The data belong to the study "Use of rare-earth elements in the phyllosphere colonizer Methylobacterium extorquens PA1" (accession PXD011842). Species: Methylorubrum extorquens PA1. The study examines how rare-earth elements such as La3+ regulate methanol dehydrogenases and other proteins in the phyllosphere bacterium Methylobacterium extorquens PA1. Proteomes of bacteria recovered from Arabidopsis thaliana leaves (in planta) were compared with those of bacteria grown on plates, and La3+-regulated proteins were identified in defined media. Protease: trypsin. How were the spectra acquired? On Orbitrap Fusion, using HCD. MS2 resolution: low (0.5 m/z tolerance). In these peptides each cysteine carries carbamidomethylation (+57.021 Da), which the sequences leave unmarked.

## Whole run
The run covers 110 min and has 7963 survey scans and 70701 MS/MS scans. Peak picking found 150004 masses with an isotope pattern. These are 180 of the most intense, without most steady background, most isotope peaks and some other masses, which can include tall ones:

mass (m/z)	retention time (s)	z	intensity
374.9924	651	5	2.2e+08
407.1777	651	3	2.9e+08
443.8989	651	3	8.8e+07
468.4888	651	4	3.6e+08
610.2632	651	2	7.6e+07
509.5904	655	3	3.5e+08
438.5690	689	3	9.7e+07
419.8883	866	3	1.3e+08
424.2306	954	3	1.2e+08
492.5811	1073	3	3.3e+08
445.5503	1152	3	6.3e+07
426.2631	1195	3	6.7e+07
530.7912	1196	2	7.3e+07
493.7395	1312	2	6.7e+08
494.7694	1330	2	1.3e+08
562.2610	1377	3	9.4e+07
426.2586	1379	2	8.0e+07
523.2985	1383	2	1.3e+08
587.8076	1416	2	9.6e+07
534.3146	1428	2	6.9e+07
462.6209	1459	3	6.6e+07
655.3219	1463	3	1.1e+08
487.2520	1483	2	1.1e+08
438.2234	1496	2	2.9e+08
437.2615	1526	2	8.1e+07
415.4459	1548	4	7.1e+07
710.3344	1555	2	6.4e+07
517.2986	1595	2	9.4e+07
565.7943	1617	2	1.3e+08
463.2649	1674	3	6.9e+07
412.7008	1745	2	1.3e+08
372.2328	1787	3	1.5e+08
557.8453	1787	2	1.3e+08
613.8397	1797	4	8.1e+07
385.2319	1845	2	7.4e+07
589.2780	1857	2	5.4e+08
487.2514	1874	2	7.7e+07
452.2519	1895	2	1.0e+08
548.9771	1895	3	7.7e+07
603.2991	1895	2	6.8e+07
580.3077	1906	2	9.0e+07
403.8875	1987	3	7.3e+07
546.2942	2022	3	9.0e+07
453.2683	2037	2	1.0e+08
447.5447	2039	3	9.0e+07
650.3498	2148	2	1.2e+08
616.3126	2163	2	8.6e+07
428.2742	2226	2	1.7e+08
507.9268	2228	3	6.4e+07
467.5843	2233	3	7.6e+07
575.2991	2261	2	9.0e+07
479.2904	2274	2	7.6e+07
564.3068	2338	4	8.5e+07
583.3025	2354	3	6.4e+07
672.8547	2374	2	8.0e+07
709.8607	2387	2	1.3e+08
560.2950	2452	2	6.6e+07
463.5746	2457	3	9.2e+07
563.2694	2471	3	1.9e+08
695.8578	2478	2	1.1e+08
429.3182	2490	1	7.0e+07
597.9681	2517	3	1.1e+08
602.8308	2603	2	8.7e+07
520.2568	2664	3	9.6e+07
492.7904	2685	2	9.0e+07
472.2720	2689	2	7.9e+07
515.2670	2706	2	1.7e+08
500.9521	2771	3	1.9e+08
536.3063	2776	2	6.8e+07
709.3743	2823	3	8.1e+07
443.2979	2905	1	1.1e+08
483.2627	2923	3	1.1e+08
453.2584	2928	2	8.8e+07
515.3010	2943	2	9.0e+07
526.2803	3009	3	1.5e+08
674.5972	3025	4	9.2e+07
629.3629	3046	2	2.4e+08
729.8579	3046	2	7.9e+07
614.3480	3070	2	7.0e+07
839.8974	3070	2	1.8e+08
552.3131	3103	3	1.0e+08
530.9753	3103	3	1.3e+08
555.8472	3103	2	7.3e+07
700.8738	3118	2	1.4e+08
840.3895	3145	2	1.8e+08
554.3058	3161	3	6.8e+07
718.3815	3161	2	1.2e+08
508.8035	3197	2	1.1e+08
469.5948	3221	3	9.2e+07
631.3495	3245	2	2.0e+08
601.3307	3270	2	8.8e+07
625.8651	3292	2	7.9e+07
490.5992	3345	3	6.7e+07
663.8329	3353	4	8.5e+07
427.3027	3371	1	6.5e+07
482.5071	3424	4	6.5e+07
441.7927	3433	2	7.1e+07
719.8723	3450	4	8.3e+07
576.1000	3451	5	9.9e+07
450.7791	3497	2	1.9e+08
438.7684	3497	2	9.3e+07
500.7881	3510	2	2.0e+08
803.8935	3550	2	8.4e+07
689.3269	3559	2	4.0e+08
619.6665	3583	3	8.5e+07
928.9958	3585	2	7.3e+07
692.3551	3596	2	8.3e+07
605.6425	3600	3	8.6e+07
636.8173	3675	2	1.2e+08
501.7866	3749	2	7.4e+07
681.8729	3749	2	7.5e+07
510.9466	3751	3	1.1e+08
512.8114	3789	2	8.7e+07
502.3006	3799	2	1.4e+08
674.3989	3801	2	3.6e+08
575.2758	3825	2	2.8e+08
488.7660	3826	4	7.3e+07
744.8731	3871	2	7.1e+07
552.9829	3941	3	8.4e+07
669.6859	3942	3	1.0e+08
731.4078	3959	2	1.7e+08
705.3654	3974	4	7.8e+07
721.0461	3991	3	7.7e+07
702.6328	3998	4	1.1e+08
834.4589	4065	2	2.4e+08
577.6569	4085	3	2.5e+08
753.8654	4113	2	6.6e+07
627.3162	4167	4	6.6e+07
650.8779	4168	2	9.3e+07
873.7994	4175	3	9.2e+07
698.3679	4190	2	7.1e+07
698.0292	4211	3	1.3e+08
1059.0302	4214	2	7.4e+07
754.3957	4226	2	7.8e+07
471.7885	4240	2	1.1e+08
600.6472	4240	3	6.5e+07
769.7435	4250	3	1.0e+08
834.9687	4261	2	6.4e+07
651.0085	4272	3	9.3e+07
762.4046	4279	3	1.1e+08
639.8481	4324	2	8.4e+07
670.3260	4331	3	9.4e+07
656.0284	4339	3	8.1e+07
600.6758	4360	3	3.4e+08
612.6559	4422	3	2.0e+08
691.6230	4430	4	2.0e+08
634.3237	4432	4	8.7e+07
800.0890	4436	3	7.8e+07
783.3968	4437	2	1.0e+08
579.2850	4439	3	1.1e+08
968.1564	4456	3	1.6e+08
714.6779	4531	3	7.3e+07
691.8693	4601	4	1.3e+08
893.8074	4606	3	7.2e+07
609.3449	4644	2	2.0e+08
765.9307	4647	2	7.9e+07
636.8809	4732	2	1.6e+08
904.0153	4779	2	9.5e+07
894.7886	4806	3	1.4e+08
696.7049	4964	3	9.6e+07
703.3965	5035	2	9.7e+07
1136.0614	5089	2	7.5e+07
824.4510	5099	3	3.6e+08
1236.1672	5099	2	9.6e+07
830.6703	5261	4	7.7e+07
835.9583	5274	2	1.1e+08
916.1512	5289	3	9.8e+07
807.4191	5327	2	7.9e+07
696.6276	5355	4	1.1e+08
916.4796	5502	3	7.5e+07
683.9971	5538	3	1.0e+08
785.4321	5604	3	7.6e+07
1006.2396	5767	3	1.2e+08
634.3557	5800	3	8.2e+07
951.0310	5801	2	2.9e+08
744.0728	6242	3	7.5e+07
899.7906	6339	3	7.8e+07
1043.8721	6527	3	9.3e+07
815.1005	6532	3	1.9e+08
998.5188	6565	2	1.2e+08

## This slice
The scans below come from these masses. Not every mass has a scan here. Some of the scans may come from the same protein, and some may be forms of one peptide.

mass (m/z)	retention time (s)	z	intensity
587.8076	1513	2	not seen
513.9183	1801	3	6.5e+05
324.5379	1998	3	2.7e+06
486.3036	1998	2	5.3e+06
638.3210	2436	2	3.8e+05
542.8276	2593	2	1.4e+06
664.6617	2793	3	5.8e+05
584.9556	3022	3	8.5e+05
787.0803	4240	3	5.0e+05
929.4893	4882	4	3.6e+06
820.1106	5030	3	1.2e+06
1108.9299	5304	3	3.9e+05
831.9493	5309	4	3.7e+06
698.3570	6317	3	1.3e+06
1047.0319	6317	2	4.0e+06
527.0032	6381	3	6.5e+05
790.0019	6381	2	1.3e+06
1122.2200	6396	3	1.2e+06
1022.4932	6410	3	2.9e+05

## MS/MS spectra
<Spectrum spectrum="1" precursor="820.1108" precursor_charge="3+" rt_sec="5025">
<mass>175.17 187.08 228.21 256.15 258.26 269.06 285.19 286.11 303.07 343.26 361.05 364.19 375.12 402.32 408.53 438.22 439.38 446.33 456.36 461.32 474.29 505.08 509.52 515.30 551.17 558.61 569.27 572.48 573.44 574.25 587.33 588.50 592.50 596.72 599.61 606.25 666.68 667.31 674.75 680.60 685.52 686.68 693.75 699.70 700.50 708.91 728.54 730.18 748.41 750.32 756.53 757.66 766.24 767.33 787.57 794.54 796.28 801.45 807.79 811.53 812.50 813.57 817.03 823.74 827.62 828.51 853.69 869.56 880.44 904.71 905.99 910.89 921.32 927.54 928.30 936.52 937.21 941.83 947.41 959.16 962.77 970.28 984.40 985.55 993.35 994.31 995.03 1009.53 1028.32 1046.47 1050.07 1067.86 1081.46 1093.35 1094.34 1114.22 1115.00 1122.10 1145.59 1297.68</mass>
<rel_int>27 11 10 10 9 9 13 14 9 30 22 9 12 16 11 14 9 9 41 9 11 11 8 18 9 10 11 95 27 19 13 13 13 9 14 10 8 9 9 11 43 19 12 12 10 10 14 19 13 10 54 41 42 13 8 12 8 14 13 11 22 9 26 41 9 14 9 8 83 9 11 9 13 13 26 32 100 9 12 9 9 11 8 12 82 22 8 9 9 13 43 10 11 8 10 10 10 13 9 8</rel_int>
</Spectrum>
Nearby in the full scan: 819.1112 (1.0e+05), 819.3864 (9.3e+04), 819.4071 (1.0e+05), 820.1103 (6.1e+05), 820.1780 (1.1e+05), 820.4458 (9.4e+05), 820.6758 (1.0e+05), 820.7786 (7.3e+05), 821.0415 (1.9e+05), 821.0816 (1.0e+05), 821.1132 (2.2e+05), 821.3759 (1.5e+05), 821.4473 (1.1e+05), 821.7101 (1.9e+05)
Best hit: DTGSLILIDRETTDTAALGLVQR, confident
Source protein: Sulfate adenylyltransferase subunit 1 (cysN, A9W4X1, Methylorubrum extorquens)
Matched peaks: 175.17 [y1], 256.15 [b3-H2O], 303.07 [y2], 343.26 [b4-H2O or y6(2+)], 361.05 [b4], 402.32 [y3], 474.29 [b5], 515.30 [y4], 572.48 [y5], 573.44 [y5 M+1], 587.33 [b6], 685.52 [y6], 686.68 [y6 M+1], 756.53 [y7], 766.24 [y14(2+) or b14(2+)], 823.74 [y15(2+)], 827.62 [y8], 880.44 [y16(2+)], 936.52 [y17(2+)], 993.35 [y18(2+)], 1050.07 [y19(2+)], 1093.35 [y20(2+)]

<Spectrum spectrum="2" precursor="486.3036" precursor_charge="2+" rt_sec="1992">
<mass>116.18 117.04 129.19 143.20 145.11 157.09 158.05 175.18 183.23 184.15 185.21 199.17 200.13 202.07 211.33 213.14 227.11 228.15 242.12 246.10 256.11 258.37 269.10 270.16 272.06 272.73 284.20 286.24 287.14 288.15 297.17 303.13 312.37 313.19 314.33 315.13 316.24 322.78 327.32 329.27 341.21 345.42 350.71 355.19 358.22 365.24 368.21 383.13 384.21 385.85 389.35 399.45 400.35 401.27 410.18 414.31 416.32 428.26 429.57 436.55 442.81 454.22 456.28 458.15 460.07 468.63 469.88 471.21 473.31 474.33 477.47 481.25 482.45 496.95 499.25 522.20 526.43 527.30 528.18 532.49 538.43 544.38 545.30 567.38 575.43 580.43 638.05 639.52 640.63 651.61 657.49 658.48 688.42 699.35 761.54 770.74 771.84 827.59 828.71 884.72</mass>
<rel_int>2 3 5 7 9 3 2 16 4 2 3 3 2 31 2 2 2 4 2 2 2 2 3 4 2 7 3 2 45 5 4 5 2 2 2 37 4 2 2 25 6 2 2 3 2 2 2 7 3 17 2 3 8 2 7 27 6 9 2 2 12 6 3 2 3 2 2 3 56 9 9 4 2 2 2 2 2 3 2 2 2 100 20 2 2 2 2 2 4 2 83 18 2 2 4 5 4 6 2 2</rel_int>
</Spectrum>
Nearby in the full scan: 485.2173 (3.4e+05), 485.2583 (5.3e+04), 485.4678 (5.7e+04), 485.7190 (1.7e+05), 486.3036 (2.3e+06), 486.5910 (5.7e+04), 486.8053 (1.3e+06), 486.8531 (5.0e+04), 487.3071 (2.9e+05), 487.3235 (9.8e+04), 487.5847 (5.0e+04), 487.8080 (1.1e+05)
Best hit: SGGLLAGLKR, confident
Source protein: Sulfate adenylyltransferase subunit 1 (cysN, A9W4X1, Methylorubrum extorquens)
Matched peaks: 117.04 [a2], 145.11 [b2], 157.09 [y1-H2O], 175.18 [y1], 202.07 [b3], 272.73 [y5(2+)], 287.14 [a4], 297.17 [b4-H2O], 315.13 [b4], 329.27 [y6(2+)], 385.85 [y7(2+)], 410.18 [b5-H2O], 414.31 [y8(2+)], 416.32 [y3], 428.26 [b5], 442.81 [y9(2+)], 456.28 [y4-NH3], 473.31 [y4], 474.33 [y4 M+1], 477.47 [precursor-H2O(2+)], 481.25 [b6-H2O], 527.30 [y5-NH3], 544.38 [y5], 545.30 [y5 M+1], 657.49 [y6], 658.48 [y6 M+1], 827.59 [y8], 828.71 [y8 M+1]

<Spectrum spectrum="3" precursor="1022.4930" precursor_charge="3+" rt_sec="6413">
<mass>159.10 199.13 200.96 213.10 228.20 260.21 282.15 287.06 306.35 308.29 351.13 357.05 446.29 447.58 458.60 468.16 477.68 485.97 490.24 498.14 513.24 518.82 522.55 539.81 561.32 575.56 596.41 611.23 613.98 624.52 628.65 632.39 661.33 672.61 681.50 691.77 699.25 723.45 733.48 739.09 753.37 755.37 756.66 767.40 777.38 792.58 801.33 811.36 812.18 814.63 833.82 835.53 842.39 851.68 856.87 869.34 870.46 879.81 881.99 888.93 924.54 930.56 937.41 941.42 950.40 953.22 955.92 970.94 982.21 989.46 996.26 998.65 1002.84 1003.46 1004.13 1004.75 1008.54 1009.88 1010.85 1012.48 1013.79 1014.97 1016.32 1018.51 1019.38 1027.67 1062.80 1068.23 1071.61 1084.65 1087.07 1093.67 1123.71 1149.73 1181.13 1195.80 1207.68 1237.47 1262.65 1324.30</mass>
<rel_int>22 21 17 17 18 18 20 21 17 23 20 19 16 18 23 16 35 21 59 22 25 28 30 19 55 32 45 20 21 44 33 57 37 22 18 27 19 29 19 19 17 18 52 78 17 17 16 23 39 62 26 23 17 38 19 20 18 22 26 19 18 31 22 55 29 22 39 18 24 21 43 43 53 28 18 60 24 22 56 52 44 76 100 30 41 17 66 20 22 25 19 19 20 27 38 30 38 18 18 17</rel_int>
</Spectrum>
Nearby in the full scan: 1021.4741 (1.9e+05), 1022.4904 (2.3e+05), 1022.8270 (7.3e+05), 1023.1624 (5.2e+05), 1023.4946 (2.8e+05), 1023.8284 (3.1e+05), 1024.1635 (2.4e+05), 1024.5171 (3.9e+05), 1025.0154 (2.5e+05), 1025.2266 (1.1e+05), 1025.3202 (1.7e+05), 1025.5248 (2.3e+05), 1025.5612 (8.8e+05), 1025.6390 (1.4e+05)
Best hit: VCHDVISPIGAIVNGLEVLEDDDDPSMR, confident
Source protein: Histidine phosphotransferase ChpT C-terminal domain-containing protein (Mchl_1808, B7KUG6, Methylorubrum extorquens)
Matched peaks: 199.13 [b3(2+)], 260.21 [b2], 306.35 [y2 or b5(2+)], 490.24 [y4], 539.81 [b10(2+)], 575.56 [b11(2+)], 611.23 [b5], 681.50 [b13(2+)], 811.36 [b7], 937.41 [b18(2+)], 950.40 [y8], 1003.46 [b9-H2O], 1149.73 [b11], 1262.65 [b12]

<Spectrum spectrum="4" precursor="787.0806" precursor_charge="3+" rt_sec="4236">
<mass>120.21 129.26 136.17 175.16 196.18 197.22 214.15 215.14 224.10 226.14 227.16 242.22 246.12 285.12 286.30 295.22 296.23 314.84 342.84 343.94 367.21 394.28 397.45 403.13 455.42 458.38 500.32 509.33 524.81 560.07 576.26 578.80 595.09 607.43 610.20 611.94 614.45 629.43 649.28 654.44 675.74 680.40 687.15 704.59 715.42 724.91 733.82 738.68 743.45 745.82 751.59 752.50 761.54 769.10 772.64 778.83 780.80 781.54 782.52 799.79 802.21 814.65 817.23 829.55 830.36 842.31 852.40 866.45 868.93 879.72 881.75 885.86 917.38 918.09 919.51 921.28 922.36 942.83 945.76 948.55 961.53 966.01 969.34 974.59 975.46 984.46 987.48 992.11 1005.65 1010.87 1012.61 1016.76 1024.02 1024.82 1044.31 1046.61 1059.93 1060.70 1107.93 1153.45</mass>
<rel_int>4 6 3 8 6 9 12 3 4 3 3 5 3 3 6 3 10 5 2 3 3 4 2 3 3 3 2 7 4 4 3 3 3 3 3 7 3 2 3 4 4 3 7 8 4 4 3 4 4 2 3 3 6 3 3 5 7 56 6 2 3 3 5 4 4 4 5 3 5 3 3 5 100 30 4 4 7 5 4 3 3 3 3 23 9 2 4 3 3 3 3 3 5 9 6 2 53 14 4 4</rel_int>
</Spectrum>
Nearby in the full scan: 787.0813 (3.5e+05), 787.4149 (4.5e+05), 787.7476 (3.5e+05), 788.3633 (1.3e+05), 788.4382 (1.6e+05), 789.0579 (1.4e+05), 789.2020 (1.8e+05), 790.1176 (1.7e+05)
Best hit: QIAVDPYAENRDTGSLILIDR, confident
Source protein: Sulfate adenylyltransferase subunit 1 (cysN, A9W4X1, Methylorubrum extorquens)
Matched peaks: 136.17 [immonium Y], 175.16 [y1], 214.15 [a2], 242.22 [b2], 296.23 [b3-NH3], 403.13 [y3], 829.55 [y7], 917.38 [y16(2+)], 974.59 [y17(2+)], 1059.93 [y19(2+)]

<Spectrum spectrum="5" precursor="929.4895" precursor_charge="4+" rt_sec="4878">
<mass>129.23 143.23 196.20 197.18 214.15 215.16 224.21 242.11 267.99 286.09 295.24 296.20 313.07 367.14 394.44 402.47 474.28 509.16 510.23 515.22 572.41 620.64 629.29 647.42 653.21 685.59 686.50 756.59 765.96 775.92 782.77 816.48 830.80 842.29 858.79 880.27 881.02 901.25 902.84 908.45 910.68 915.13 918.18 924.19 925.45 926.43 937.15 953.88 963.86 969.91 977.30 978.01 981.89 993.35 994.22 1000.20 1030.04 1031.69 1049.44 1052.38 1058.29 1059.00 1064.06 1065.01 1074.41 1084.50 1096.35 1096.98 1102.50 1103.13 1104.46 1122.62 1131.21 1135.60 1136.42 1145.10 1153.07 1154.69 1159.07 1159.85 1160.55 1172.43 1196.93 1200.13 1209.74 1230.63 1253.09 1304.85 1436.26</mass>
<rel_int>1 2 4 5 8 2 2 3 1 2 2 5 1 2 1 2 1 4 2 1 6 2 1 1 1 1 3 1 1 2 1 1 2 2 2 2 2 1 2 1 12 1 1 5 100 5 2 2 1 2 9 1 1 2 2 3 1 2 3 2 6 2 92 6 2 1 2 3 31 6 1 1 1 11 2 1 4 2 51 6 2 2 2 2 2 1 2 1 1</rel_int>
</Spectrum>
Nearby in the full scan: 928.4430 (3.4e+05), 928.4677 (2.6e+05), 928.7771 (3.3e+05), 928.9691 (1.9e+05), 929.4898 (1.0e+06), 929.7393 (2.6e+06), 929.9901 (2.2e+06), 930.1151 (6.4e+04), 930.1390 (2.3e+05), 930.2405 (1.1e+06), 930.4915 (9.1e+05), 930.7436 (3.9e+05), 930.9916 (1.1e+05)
Best hit: QIAVDPYAENRDTGSLILIDRETTDTAALGLVQR, confident
Source protein: Sulfate adenylyltransferase subunit 1 (cysN, A9W4X1, Methylorubrum extorquens)
Matched peaks: 214.15 [a2], 242.11 [b2], 286.09 [y2-NH3], 296.20 [b3-NH3], 509.16 [b5-H2O], 510.23 [b5-H2O M+1], 572.41 [y5], 880.27 [y16(2+)], 977.30 [y27(3+)], 1159.07 [y32(3+)], 1172.43 [y22(2+)]

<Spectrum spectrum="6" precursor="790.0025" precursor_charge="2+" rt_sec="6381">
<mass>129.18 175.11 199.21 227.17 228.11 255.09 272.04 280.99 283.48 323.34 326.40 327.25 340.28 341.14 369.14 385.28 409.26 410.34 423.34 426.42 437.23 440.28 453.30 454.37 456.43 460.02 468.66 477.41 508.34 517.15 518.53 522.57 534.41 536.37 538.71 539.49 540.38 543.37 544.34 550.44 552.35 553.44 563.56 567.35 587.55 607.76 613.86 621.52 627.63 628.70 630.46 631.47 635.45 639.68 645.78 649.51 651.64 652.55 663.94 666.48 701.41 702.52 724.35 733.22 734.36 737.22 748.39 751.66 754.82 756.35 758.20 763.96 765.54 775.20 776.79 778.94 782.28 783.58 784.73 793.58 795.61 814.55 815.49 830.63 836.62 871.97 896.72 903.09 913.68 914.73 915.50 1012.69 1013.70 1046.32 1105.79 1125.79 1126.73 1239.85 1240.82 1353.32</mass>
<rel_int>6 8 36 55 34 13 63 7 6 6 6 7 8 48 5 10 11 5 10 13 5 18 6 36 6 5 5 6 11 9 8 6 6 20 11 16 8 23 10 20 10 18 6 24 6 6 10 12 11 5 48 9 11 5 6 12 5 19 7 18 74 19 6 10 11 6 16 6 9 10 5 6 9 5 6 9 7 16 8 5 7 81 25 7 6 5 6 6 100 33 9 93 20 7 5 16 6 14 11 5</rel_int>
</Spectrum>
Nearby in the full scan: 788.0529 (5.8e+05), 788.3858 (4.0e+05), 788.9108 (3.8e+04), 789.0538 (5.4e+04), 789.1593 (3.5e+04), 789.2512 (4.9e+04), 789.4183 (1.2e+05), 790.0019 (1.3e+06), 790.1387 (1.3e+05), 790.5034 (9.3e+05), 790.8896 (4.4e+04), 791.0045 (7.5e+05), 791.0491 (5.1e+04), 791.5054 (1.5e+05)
Best hit: LLLNLVVIASSAIPR, confident
Source protein: Histidine phosphotransferase ChpT C-terminal domain-containing protein (Mchl_1808, B7KUG6, Methylorubrum extorquens)
Matched peaks: 175.11 [y1], 199.21 [a2], 227.17 [b2], 272.04 [y2], 340.28 [b3], 385.28 [y3], 426.42 [a4], 437.23 [b4-NH3], 454.37 [b4], 456.43 [y4], 539.49 [a5], 543.37 [y5], 544.34 [y5 M+1], 550.44 [b5-NH3], 563.56 [y11(2+)], 567.35 [b5], 630.46 [y6], 631.47 [y6 M+1], 649.51 [b6-NH3], 666.48 [b6], 701.41 [y7], 702.52 [y7 M+1], 765.54 [b7], 814.55 [y8], 815.49 [y8 M+1], 913.68 [y9], 914.73 [y9 M+1], 1012.69 [y10], 1013.70 [y10 M+1], 1105.79 [b11-H2O], 1125.79 [y11], 1126.73 [y11 M+1], 1239.85 [y12], 1240.82 [y12 M+1]

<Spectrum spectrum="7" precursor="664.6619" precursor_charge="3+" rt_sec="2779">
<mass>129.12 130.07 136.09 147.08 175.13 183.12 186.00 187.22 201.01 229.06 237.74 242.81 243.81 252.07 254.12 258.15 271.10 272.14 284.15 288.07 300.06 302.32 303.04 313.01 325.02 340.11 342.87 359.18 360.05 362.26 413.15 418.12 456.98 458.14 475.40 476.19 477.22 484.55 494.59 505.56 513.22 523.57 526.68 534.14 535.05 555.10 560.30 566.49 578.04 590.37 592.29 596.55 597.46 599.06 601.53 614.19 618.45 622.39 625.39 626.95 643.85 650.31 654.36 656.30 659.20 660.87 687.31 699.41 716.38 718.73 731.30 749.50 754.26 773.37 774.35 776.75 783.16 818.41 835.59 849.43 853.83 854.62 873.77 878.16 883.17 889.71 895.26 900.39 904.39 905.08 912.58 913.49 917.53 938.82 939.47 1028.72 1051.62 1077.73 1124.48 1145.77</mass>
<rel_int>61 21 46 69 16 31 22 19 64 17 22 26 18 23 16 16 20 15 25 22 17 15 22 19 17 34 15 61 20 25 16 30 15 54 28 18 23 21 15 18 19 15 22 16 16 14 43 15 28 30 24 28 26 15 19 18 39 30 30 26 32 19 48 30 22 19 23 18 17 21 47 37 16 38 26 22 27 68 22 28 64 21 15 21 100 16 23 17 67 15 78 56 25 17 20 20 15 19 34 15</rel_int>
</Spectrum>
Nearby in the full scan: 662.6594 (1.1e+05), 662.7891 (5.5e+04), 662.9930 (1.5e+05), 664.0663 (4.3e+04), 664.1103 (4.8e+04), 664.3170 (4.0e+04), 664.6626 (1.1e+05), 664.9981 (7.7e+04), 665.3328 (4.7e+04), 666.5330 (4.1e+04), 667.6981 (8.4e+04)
Best hit: unknown

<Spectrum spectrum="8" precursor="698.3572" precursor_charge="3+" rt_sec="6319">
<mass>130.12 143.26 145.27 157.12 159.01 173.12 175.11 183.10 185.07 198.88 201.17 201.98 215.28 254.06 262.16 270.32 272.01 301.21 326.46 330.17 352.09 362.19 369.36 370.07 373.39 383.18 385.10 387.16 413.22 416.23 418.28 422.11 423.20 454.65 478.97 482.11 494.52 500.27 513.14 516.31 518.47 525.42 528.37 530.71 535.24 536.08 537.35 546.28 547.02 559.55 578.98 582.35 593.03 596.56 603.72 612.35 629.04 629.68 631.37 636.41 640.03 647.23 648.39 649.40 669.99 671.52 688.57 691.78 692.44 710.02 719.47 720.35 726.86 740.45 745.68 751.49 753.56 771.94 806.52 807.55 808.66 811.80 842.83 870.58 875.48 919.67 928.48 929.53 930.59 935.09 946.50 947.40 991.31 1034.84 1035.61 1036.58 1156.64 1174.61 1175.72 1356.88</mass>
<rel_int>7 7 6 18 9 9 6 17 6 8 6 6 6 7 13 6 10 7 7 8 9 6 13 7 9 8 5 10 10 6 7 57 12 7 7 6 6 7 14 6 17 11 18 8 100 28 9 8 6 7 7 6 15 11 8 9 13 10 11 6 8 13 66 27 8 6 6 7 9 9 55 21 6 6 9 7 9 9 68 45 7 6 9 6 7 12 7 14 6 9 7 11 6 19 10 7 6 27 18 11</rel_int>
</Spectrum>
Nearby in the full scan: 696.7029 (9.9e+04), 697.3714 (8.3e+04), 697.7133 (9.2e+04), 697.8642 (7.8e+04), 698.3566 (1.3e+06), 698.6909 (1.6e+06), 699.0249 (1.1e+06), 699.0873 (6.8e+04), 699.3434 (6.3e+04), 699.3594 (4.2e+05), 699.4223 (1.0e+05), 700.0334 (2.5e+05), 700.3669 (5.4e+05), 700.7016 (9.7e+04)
Best hit: SGNSSLTLDALDLSALLCSR, confident
Source protein: Histidine phosphotransferase ChpT C-terminal domain-containing protein (Mchl_1808, B7KUG6, Methylorubrum extorquens)
Matched peaks: 145.27 [b2], 157.12 [y1-H2O], 175.11 [y1], 262.16 [y2], 416.23 [b5-NH3], 422.11 [y3], 423.20 [y3 M+1], 528.37 [b6-H2O], 530.71 [b11(2+)], 535.24 [y4], 536.08 [y4 M+1], 546.28 [b6], 631.37 [y5-NH3], 647.23 [b7], 648.39 [y5], 649.40 [y5 M+1], 692.44 [precursor-H2O(3+)], 719.47 [y6], 720.35 [y6 M+1], 806.52 [y7], 807.55 [y7 M+1], 875.48 [b9], 919.67 [y8], 928.48 [b10-H2O], 946.50 [b10], 1156.64 [b12-H2O], 1174.61 [b12], 1175.72 [b12 M+1]

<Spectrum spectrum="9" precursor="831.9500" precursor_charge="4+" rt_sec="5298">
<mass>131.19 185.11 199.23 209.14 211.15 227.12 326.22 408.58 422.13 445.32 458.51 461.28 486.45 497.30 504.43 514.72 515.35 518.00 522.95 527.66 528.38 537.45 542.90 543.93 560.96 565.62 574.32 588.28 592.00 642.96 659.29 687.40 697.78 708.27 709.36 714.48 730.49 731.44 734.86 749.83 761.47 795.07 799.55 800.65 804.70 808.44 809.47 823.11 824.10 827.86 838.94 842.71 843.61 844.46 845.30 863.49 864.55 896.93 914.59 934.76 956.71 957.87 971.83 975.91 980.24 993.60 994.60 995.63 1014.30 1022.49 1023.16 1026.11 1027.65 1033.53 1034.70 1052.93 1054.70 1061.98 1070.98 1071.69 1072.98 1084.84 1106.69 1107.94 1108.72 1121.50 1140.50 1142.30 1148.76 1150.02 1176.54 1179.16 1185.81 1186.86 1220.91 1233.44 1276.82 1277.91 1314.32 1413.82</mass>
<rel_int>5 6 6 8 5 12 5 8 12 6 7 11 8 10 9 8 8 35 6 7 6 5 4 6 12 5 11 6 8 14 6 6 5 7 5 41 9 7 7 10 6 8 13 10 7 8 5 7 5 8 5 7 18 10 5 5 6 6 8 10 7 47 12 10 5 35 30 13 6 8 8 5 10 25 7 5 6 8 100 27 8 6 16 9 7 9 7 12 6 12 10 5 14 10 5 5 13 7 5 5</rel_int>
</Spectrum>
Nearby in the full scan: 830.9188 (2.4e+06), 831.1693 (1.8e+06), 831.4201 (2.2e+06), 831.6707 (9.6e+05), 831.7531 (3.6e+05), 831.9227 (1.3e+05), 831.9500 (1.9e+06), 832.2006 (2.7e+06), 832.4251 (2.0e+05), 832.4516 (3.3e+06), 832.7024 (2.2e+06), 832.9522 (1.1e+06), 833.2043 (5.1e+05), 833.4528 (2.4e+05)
Best hit: IPPHVEGLIAGTPEGGTVDAHGILPFYAGLVAR, confident
Source protein: Histidine phosphotransferase ChpT C-terminal domain-containing protein (Mchl_1808, B7KUG6, Methylorubrum extorquens)
Matched peaks: 211.15 [b2], 445.32 [b4], 458.51 [y4], 497.30 [y9(2+) or y5-H2O], 515.35 [y5], 542.90 [b11(2+)], 714.48 [y21(3+)], 730.49 [b7], 843.61 [b8], 844.46 [b8 M+1], 863.49 [b18(2+)], 957.87 [y19(2+)], 993.60 [y9], 1022.49 [y20(2+)], 1027.65 [b10], 1070.98 [y21(2+)], 1071.69 [y32(3+)], 1106.69 [y10], 1121.50 [y22(2+)], 1150.02 [y23(2+)], 1185.81 [b12], 1186.86 [b12 M+1], 1276.82 [y12], 1277.91 [y12 M+1], 1413.82 [y13]

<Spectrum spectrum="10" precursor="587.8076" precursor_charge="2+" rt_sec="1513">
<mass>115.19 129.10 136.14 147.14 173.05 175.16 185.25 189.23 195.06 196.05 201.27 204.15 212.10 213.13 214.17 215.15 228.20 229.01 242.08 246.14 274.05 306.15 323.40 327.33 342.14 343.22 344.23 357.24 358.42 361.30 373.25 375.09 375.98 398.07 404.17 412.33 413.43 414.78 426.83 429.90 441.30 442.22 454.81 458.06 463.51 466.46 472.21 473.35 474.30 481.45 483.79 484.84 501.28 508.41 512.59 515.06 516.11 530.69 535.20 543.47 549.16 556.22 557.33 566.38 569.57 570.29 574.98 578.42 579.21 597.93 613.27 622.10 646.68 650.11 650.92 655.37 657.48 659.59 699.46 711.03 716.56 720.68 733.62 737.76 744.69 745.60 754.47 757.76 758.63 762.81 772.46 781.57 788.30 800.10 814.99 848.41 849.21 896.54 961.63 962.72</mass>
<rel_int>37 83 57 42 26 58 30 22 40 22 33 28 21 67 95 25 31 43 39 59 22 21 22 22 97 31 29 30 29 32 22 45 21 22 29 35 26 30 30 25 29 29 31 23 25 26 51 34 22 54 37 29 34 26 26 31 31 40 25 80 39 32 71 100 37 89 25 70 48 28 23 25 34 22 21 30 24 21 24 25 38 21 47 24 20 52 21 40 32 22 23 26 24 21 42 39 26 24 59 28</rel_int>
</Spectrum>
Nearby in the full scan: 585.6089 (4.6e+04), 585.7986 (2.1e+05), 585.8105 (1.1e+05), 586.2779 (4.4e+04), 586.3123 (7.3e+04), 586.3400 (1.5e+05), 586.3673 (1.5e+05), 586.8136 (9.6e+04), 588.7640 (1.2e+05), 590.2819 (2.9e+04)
Best hit: (carb)-AVLDSGKGEAGK, probable
Source protein: Putative pH adaptation potassium efflux system component (PhaD) (TK0001_0685, A0A2N9AIU7, Methylorubrum extorquens)
Matched peaks: 115.19 [b1], 147.14 [y1], 204.15 [y2], 214.17 [b2], 327.33 [b3], 404.17 [y4], 481.45 [y10(2+)], 733.62 [y8], 754.47 [b8-NH3], 848.41 [y9], 961.63 [y10], 962.72 [y10 M+1]

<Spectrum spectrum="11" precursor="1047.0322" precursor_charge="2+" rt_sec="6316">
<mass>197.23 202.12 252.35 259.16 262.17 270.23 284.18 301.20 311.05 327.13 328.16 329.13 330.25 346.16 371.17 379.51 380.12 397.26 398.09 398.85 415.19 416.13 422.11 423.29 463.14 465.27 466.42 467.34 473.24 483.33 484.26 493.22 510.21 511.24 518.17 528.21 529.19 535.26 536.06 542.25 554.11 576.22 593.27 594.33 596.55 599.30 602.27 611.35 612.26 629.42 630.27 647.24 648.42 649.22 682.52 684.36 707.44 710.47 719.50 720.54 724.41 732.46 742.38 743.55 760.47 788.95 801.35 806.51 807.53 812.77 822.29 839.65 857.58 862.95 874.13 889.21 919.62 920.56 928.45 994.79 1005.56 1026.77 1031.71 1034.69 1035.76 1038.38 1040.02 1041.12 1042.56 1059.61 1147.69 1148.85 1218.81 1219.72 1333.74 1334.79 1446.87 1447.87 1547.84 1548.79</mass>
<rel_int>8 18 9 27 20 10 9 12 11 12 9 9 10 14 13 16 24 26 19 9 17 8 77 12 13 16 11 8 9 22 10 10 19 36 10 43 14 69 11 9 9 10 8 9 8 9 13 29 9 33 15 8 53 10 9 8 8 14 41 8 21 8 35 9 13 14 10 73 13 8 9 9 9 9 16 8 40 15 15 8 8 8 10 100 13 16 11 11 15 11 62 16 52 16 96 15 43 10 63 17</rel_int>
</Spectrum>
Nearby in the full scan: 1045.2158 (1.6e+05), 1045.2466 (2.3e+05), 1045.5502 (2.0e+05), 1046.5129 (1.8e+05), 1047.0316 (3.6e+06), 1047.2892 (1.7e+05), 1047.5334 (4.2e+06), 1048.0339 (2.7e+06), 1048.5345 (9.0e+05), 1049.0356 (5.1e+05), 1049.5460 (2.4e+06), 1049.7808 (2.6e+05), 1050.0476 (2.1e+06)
The same neutral mass as scan 8, in a different charge state and at about the same time. Recurring here: scan 8's b7, y2, y3, y4, y5, y6, y7 and y8.
Best hit: SGNSSLTLDALDLSALLCSR, confident
Source protein: Histidine phosphotransferase ChpT C-terminal domain-containing protein (Mchl_1808, B7KUG6, Methylorubrum extorquens)
Matched peaks: 259.16 [b3], 262.17 [y2], 329.13 [b4-NH3], 346.16 [b4], 415.19 [b5-H2O], 422.11 [y3], 423.29 [y3 M+1], 528.21 [b6-H2O], 529.19 [b6-H2O M+1], 535.26 [y4], 629.42 [b7-H2O], 647.24 [b7], 648.42 [y5], 719.50 [y6], 720.54 [y6 M+1], 732.46 [a8], 742.38 [b8-H2O], 743.55 [b8-H2O M+1], 760.47 [b8], 806.51 [y7], 807.53 [y7 M+1], 919.62 [y8], 920.56 [y8 M+1], 928.45 [b10-H2O], 1034.69 [y9], 1035.76 [y9 M+1], 1038.38 [precursor-H2O(2+)], 1042.56 [b11-NH3], 1059.61 [b11], 1147.69 [y10], 1148.85 [y10 M+1], 1218.81 [y11], 1219.72 [y11 M+1], 1333.74 [y12], 1334.79 [y12 M+1], 1446.87 [y13], 1447.87 [y13 M+1], 1547.84 [y14], 1548.79 [y14 M+1]

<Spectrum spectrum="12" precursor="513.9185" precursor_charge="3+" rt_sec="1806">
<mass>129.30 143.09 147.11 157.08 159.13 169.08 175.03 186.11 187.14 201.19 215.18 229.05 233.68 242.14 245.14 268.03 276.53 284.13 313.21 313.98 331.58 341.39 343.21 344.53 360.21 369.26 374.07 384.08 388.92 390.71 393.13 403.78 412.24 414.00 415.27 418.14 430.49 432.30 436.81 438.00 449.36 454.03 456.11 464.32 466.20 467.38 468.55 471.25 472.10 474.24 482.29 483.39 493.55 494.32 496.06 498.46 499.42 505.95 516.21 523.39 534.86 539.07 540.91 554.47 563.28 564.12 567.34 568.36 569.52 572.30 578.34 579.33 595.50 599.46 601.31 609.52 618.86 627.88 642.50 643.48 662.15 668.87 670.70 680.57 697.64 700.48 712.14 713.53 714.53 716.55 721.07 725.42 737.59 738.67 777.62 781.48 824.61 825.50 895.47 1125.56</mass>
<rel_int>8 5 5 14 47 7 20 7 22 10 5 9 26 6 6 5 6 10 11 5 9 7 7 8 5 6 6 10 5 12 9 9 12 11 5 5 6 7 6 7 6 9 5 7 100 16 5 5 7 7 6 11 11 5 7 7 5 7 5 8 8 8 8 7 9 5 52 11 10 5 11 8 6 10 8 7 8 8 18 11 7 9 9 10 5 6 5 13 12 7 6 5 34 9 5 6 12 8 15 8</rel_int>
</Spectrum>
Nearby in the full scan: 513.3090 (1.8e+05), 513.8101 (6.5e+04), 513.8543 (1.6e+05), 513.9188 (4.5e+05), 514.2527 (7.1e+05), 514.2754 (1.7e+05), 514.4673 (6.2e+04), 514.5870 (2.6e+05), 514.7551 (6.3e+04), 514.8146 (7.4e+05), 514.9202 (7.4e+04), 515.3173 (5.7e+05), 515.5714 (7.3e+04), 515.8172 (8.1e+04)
Best hit: VSVEDDGTGITPGHR, confident
Source protein: Oxygen sensor histidine kinase NreB (BK022_16410, A0A1S1NYK1, Methylorubrum extorquens)
Matched peaks: 157.08 [y1-H2O or y2(2+)], 159.13 [a2], 169.08 [b2-H2O], 175.03 [y1], 187.14 [b2], 233.68 [y4(2+)], 284.13 [y5(2+)], 415.27 [b4], 466.20 [y4], 467.38 [y4 M+1], 505.95 [y10(2+)], 563.28 [y11(2+)], 567.34 [y5], 568.36 [y5 M+1], 618.86 [y12-H2O(2+)], 627.88 [y12(2+)], 737.59 [y7], 738.67 [y7 M+1], 895.47 [y9], 1125.56 [y11]

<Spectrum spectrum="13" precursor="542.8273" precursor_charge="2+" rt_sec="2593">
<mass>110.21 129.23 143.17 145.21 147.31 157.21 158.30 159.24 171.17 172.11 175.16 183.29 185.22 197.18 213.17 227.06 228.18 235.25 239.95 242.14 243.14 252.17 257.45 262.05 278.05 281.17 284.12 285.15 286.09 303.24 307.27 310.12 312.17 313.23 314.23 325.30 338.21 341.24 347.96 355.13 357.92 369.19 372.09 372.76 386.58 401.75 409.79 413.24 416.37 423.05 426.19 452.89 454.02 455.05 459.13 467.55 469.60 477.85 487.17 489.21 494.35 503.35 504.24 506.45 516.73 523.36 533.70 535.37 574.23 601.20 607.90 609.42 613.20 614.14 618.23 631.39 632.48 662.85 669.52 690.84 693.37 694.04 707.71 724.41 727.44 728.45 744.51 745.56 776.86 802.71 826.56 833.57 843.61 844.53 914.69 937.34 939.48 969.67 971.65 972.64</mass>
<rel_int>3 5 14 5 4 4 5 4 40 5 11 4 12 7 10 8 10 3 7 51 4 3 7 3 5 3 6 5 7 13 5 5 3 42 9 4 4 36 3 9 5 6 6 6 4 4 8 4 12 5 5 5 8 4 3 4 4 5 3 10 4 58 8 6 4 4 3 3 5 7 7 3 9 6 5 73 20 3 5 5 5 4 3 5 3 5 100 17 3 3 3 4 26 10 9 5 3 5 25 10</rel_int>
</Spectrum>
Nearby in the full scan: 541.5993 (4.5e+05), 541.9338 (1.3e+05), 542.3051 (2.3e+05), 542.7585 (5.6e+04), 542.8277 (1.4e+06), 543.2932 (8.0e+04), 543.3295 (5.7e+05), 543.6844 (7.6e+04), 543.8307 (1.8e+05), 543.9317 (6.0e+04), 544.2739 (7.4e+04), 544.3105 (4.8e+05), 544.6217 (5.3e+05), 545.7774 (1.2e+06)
Best hit: LGAVIQSIQR, confident
Source protein: TetR family transcriptional regulator (KEC54_09415, A0AAX3WJY2, Methylorubrum extorquens)
Matched peaks: 143.17 [a2], 157.21 [y1-H2O], 171.17 [b2], 175.16 [y1], 242.14 [b3], 303.24 [y2], 313.23 [a4], 341.24 [b4], 416.37 [y3], 503.35 [y4], 504.24 [y4 M+1], 631.39 [y5], 632.48 [y5 M+1], 669.52 [b7], 727.44 [y6-NH3], 744.51 [y6], 745.56 [y6 M+1], 826.56 [y7-NH3], 843.61 [y7], 844.53 [y7 M+1], 914.69 [y8], 971.65 [y9], 972.64 [y9 M+1]

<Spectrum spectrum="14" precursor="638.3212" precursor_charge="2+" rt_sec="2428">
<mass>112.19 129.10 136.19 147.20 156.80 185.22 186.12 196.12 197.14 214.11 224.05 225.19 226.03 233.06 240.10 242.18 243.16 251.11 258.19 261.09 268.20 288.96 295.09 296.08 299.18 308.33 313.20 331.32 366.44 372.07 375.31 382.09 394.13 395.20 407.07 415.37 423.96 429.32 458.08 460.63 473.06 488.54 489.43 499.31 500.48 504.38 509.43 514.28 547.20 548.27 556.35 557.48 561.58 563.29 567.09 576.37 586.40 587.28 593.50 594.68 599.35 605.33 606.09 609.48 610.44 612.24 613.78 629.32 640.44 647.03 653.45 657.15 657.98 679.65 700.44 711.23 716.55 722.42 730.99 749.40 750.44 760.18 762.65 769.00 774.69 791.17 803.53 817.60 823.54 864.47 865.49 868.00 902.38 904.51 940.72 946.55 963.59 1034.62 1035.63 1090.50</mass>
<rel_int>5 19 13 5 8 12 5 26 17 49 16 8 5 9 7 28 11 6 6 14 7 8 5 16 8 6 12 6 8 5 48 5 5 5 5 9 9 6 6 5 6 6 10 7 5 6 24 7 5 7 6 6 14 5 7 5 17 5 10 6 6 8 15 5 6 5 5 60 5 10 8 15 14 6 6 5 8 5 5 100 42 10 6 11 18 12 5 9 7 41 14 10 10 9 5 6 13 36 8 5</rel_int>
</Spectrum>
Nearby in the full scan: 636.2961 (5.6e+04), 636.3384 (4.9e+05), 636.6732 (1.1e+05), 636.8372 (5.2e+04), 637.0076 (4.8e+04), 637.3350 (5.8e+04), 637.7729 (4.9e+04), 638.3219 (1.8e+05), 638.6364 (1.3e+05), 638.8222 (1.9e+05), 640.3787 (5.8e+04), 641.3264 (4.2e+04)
Best hit: QIAVDPYAENR, confident
Source protein: Sulfate adenylyltransferase subunit 1 (cysN, A9W4X1, Methylorubrum extorquens)
Matched peaks: 136.19 [immonium Y], 214.11 [a2], 242.18 [b2], 313.20 [b3], 375.31 [y6(2+)], 423.96 [y7-H2O(2+)], 489.43 [y4], 499.31 [a5], 629.32 [precursor-H2O(2+)], 749.40 [y6], 750.44 [y6 M+1], 864.47 [y7], 865.49 [y7 M+1], 946.55 [y8-NH3], 963.59 [y8], 1034.62 [y9], 1035.63 [y9 M+1]

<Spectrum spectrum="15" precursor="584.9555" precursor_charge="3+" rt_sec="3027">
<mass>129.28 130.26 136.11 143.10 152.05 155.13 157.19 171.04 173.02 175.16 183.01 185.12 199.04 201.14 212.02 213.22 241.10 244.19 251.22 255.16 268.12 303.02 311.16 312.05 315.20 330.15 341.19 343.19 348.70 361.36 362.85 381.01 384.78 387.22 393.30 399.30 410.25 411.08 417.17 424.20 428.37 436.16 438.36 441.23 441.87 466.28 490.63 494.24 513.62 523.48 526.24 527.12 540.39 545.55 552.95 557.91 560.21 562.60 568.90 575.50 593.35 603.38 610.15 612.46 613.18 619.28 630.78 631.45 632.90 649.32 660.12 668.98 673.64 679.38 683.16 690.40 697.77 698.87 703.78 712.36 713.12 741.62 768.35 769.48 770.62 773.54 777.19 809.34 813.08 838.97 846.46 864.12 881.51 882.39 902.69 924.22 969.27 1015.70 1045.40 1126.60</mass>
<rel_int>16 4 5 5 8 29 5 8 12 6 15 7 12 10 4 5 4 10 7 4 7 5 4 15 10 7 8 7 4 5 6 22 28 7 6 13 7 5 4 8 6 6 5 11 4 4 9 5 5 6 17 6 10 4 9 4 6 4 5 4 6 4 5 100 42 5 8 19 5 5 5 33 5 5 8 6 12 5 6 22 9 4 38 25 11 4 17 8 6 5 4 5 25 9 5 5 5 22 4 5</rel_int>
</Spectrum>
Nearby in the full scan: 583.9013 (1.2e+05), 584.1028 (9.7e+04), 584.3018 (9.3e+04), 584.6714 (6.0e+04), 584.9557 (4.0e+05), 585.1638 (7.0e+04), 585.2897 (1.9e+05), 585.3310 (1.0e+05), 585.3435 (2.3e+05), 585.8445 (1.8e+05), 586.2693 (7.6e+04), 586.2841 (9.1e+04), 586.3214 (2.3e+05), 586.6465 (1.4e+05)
Best hit: EAESLGDAVLHAQEAGR, confident
Source protein: PTS fructose transporter subunit IIA (BK022_20445, A0A1S1P2A8, Methylorubrum extorquens)
Matched peaks: 152.05 [y3(2+)], 173.02 [a2], 175.16 [y1], 183.01 [b2-H2O], 201.14 [b2], 312.05 [b3-H2O], 330.15 [b3], 384.78 [y7(2+)], 399.30 [b4-H2O], 417.17 [b4], 441.23 [y8(2+)], 490.63 [y9(2+)], 526.24 [y10(2+)], 552.95 [b11-H2O(2+)], 560.21 [y5], 612.46 [y12(2+)], 631.45 [y6], 668.98 [y13(2+)], 712.36 [y14(2+)], 768.35 [y7], 777.19 [y15(2+)], 881.51 [y8], 882.39 [y8 M+1]

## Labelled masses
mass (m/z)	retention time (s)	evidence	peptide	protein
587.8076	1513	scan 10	(carb)-AVLDSGKGEAGK	Putative pH adaptation potassium efflux system component (PhaD) (A0A2N9AIU7)
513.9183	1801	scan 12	VSVEDDGTGITPGHR	Oxygen sensor histidine kinase NreB (A0A1S1NYK1)
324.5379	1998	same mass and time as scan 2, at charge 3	SGGLLAGLKR	cysN
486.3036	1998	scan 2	SGGLLAGLKR	cysN
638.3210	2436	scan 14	QIAVDPYAENR	cysN
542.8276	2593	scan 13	LGAVIQSIQR	TetR family transcriptional regulator (A0AAX3WJY2)
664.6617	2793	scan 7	unknown	-
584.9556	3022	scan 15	EAESLGDAVLHAQEAGR	PTS fructose transporter subunit IIA (A0A1S1P2A8)
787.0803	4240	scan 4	QIAVDPYAENRDTGSLILIDR	cysN
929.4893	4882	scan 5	QIAVDPYAENRDTGSLILIDRETTDTAALGLVQR	cysN
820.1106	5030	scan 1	DTGSLILIDRETTDTAALGLVQR	cysN
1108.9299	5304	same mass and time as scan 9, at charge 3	IPPHVEGLIAGTPEGGTVDAHGILPFYAGLVAR	Histidine phosphotransferase ChpT C-terminal domain-containing protein (B7KUG6)
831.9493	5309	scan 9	IPPHVEGLIAGTPEGGTVDAHGILPFYAGLVAR	Histidine phosphotransferase ChpT C-terminal domain-containing protein (B7KUG6)
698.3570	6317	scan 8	SGNSSLTLDALDLSALLCSR	Histidine phosphotransferase ChpT C-terminal domain-containing protein (B7KUG6)
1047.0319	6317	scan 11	SGNSSLTLDALDLSALLCSR	Histidine phosphotransferase ChpT C-terminal domain-containing protein (B7KUG6)
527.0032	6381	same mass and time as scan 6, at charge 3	LLLNLVVIASSAIPR	Histidine phosphotransferase ChpT C-terminal domain-containing protein (B7KUG6)
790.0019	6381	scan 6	LLLNLVVIASSAIPR	Histidine phosphotransferase ChpT C-terminal domain-containing protein (B7KUG6)
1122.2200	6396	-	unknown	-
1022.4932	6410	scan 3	VCHDVISPIGAIVNGLEVLEDDDDPSMR	Histidine phosphotransferase ChpT C-terminal domain-containing protein (B7KUG6)

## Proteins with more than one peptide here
- Scans 1, 2, 4, 5 and 14: 5 peptides of Sulfate adenylyltransferase subunit 1 (cysN, A9W4X1, Methylorubrum extorquens). These scans cover residues 399-432 and 456-465 of its 469 residues.
- Scans 3, 6, 8, 9 and 11: 4 peptides of Histidine phosphotransferase ChpT C-terminal domain-containing protein (Mchl_1808, B7KUG6, Methylorubrum extorquens). These scans cover residues 2-49, 120-134 and 162-194 of its 246 residues.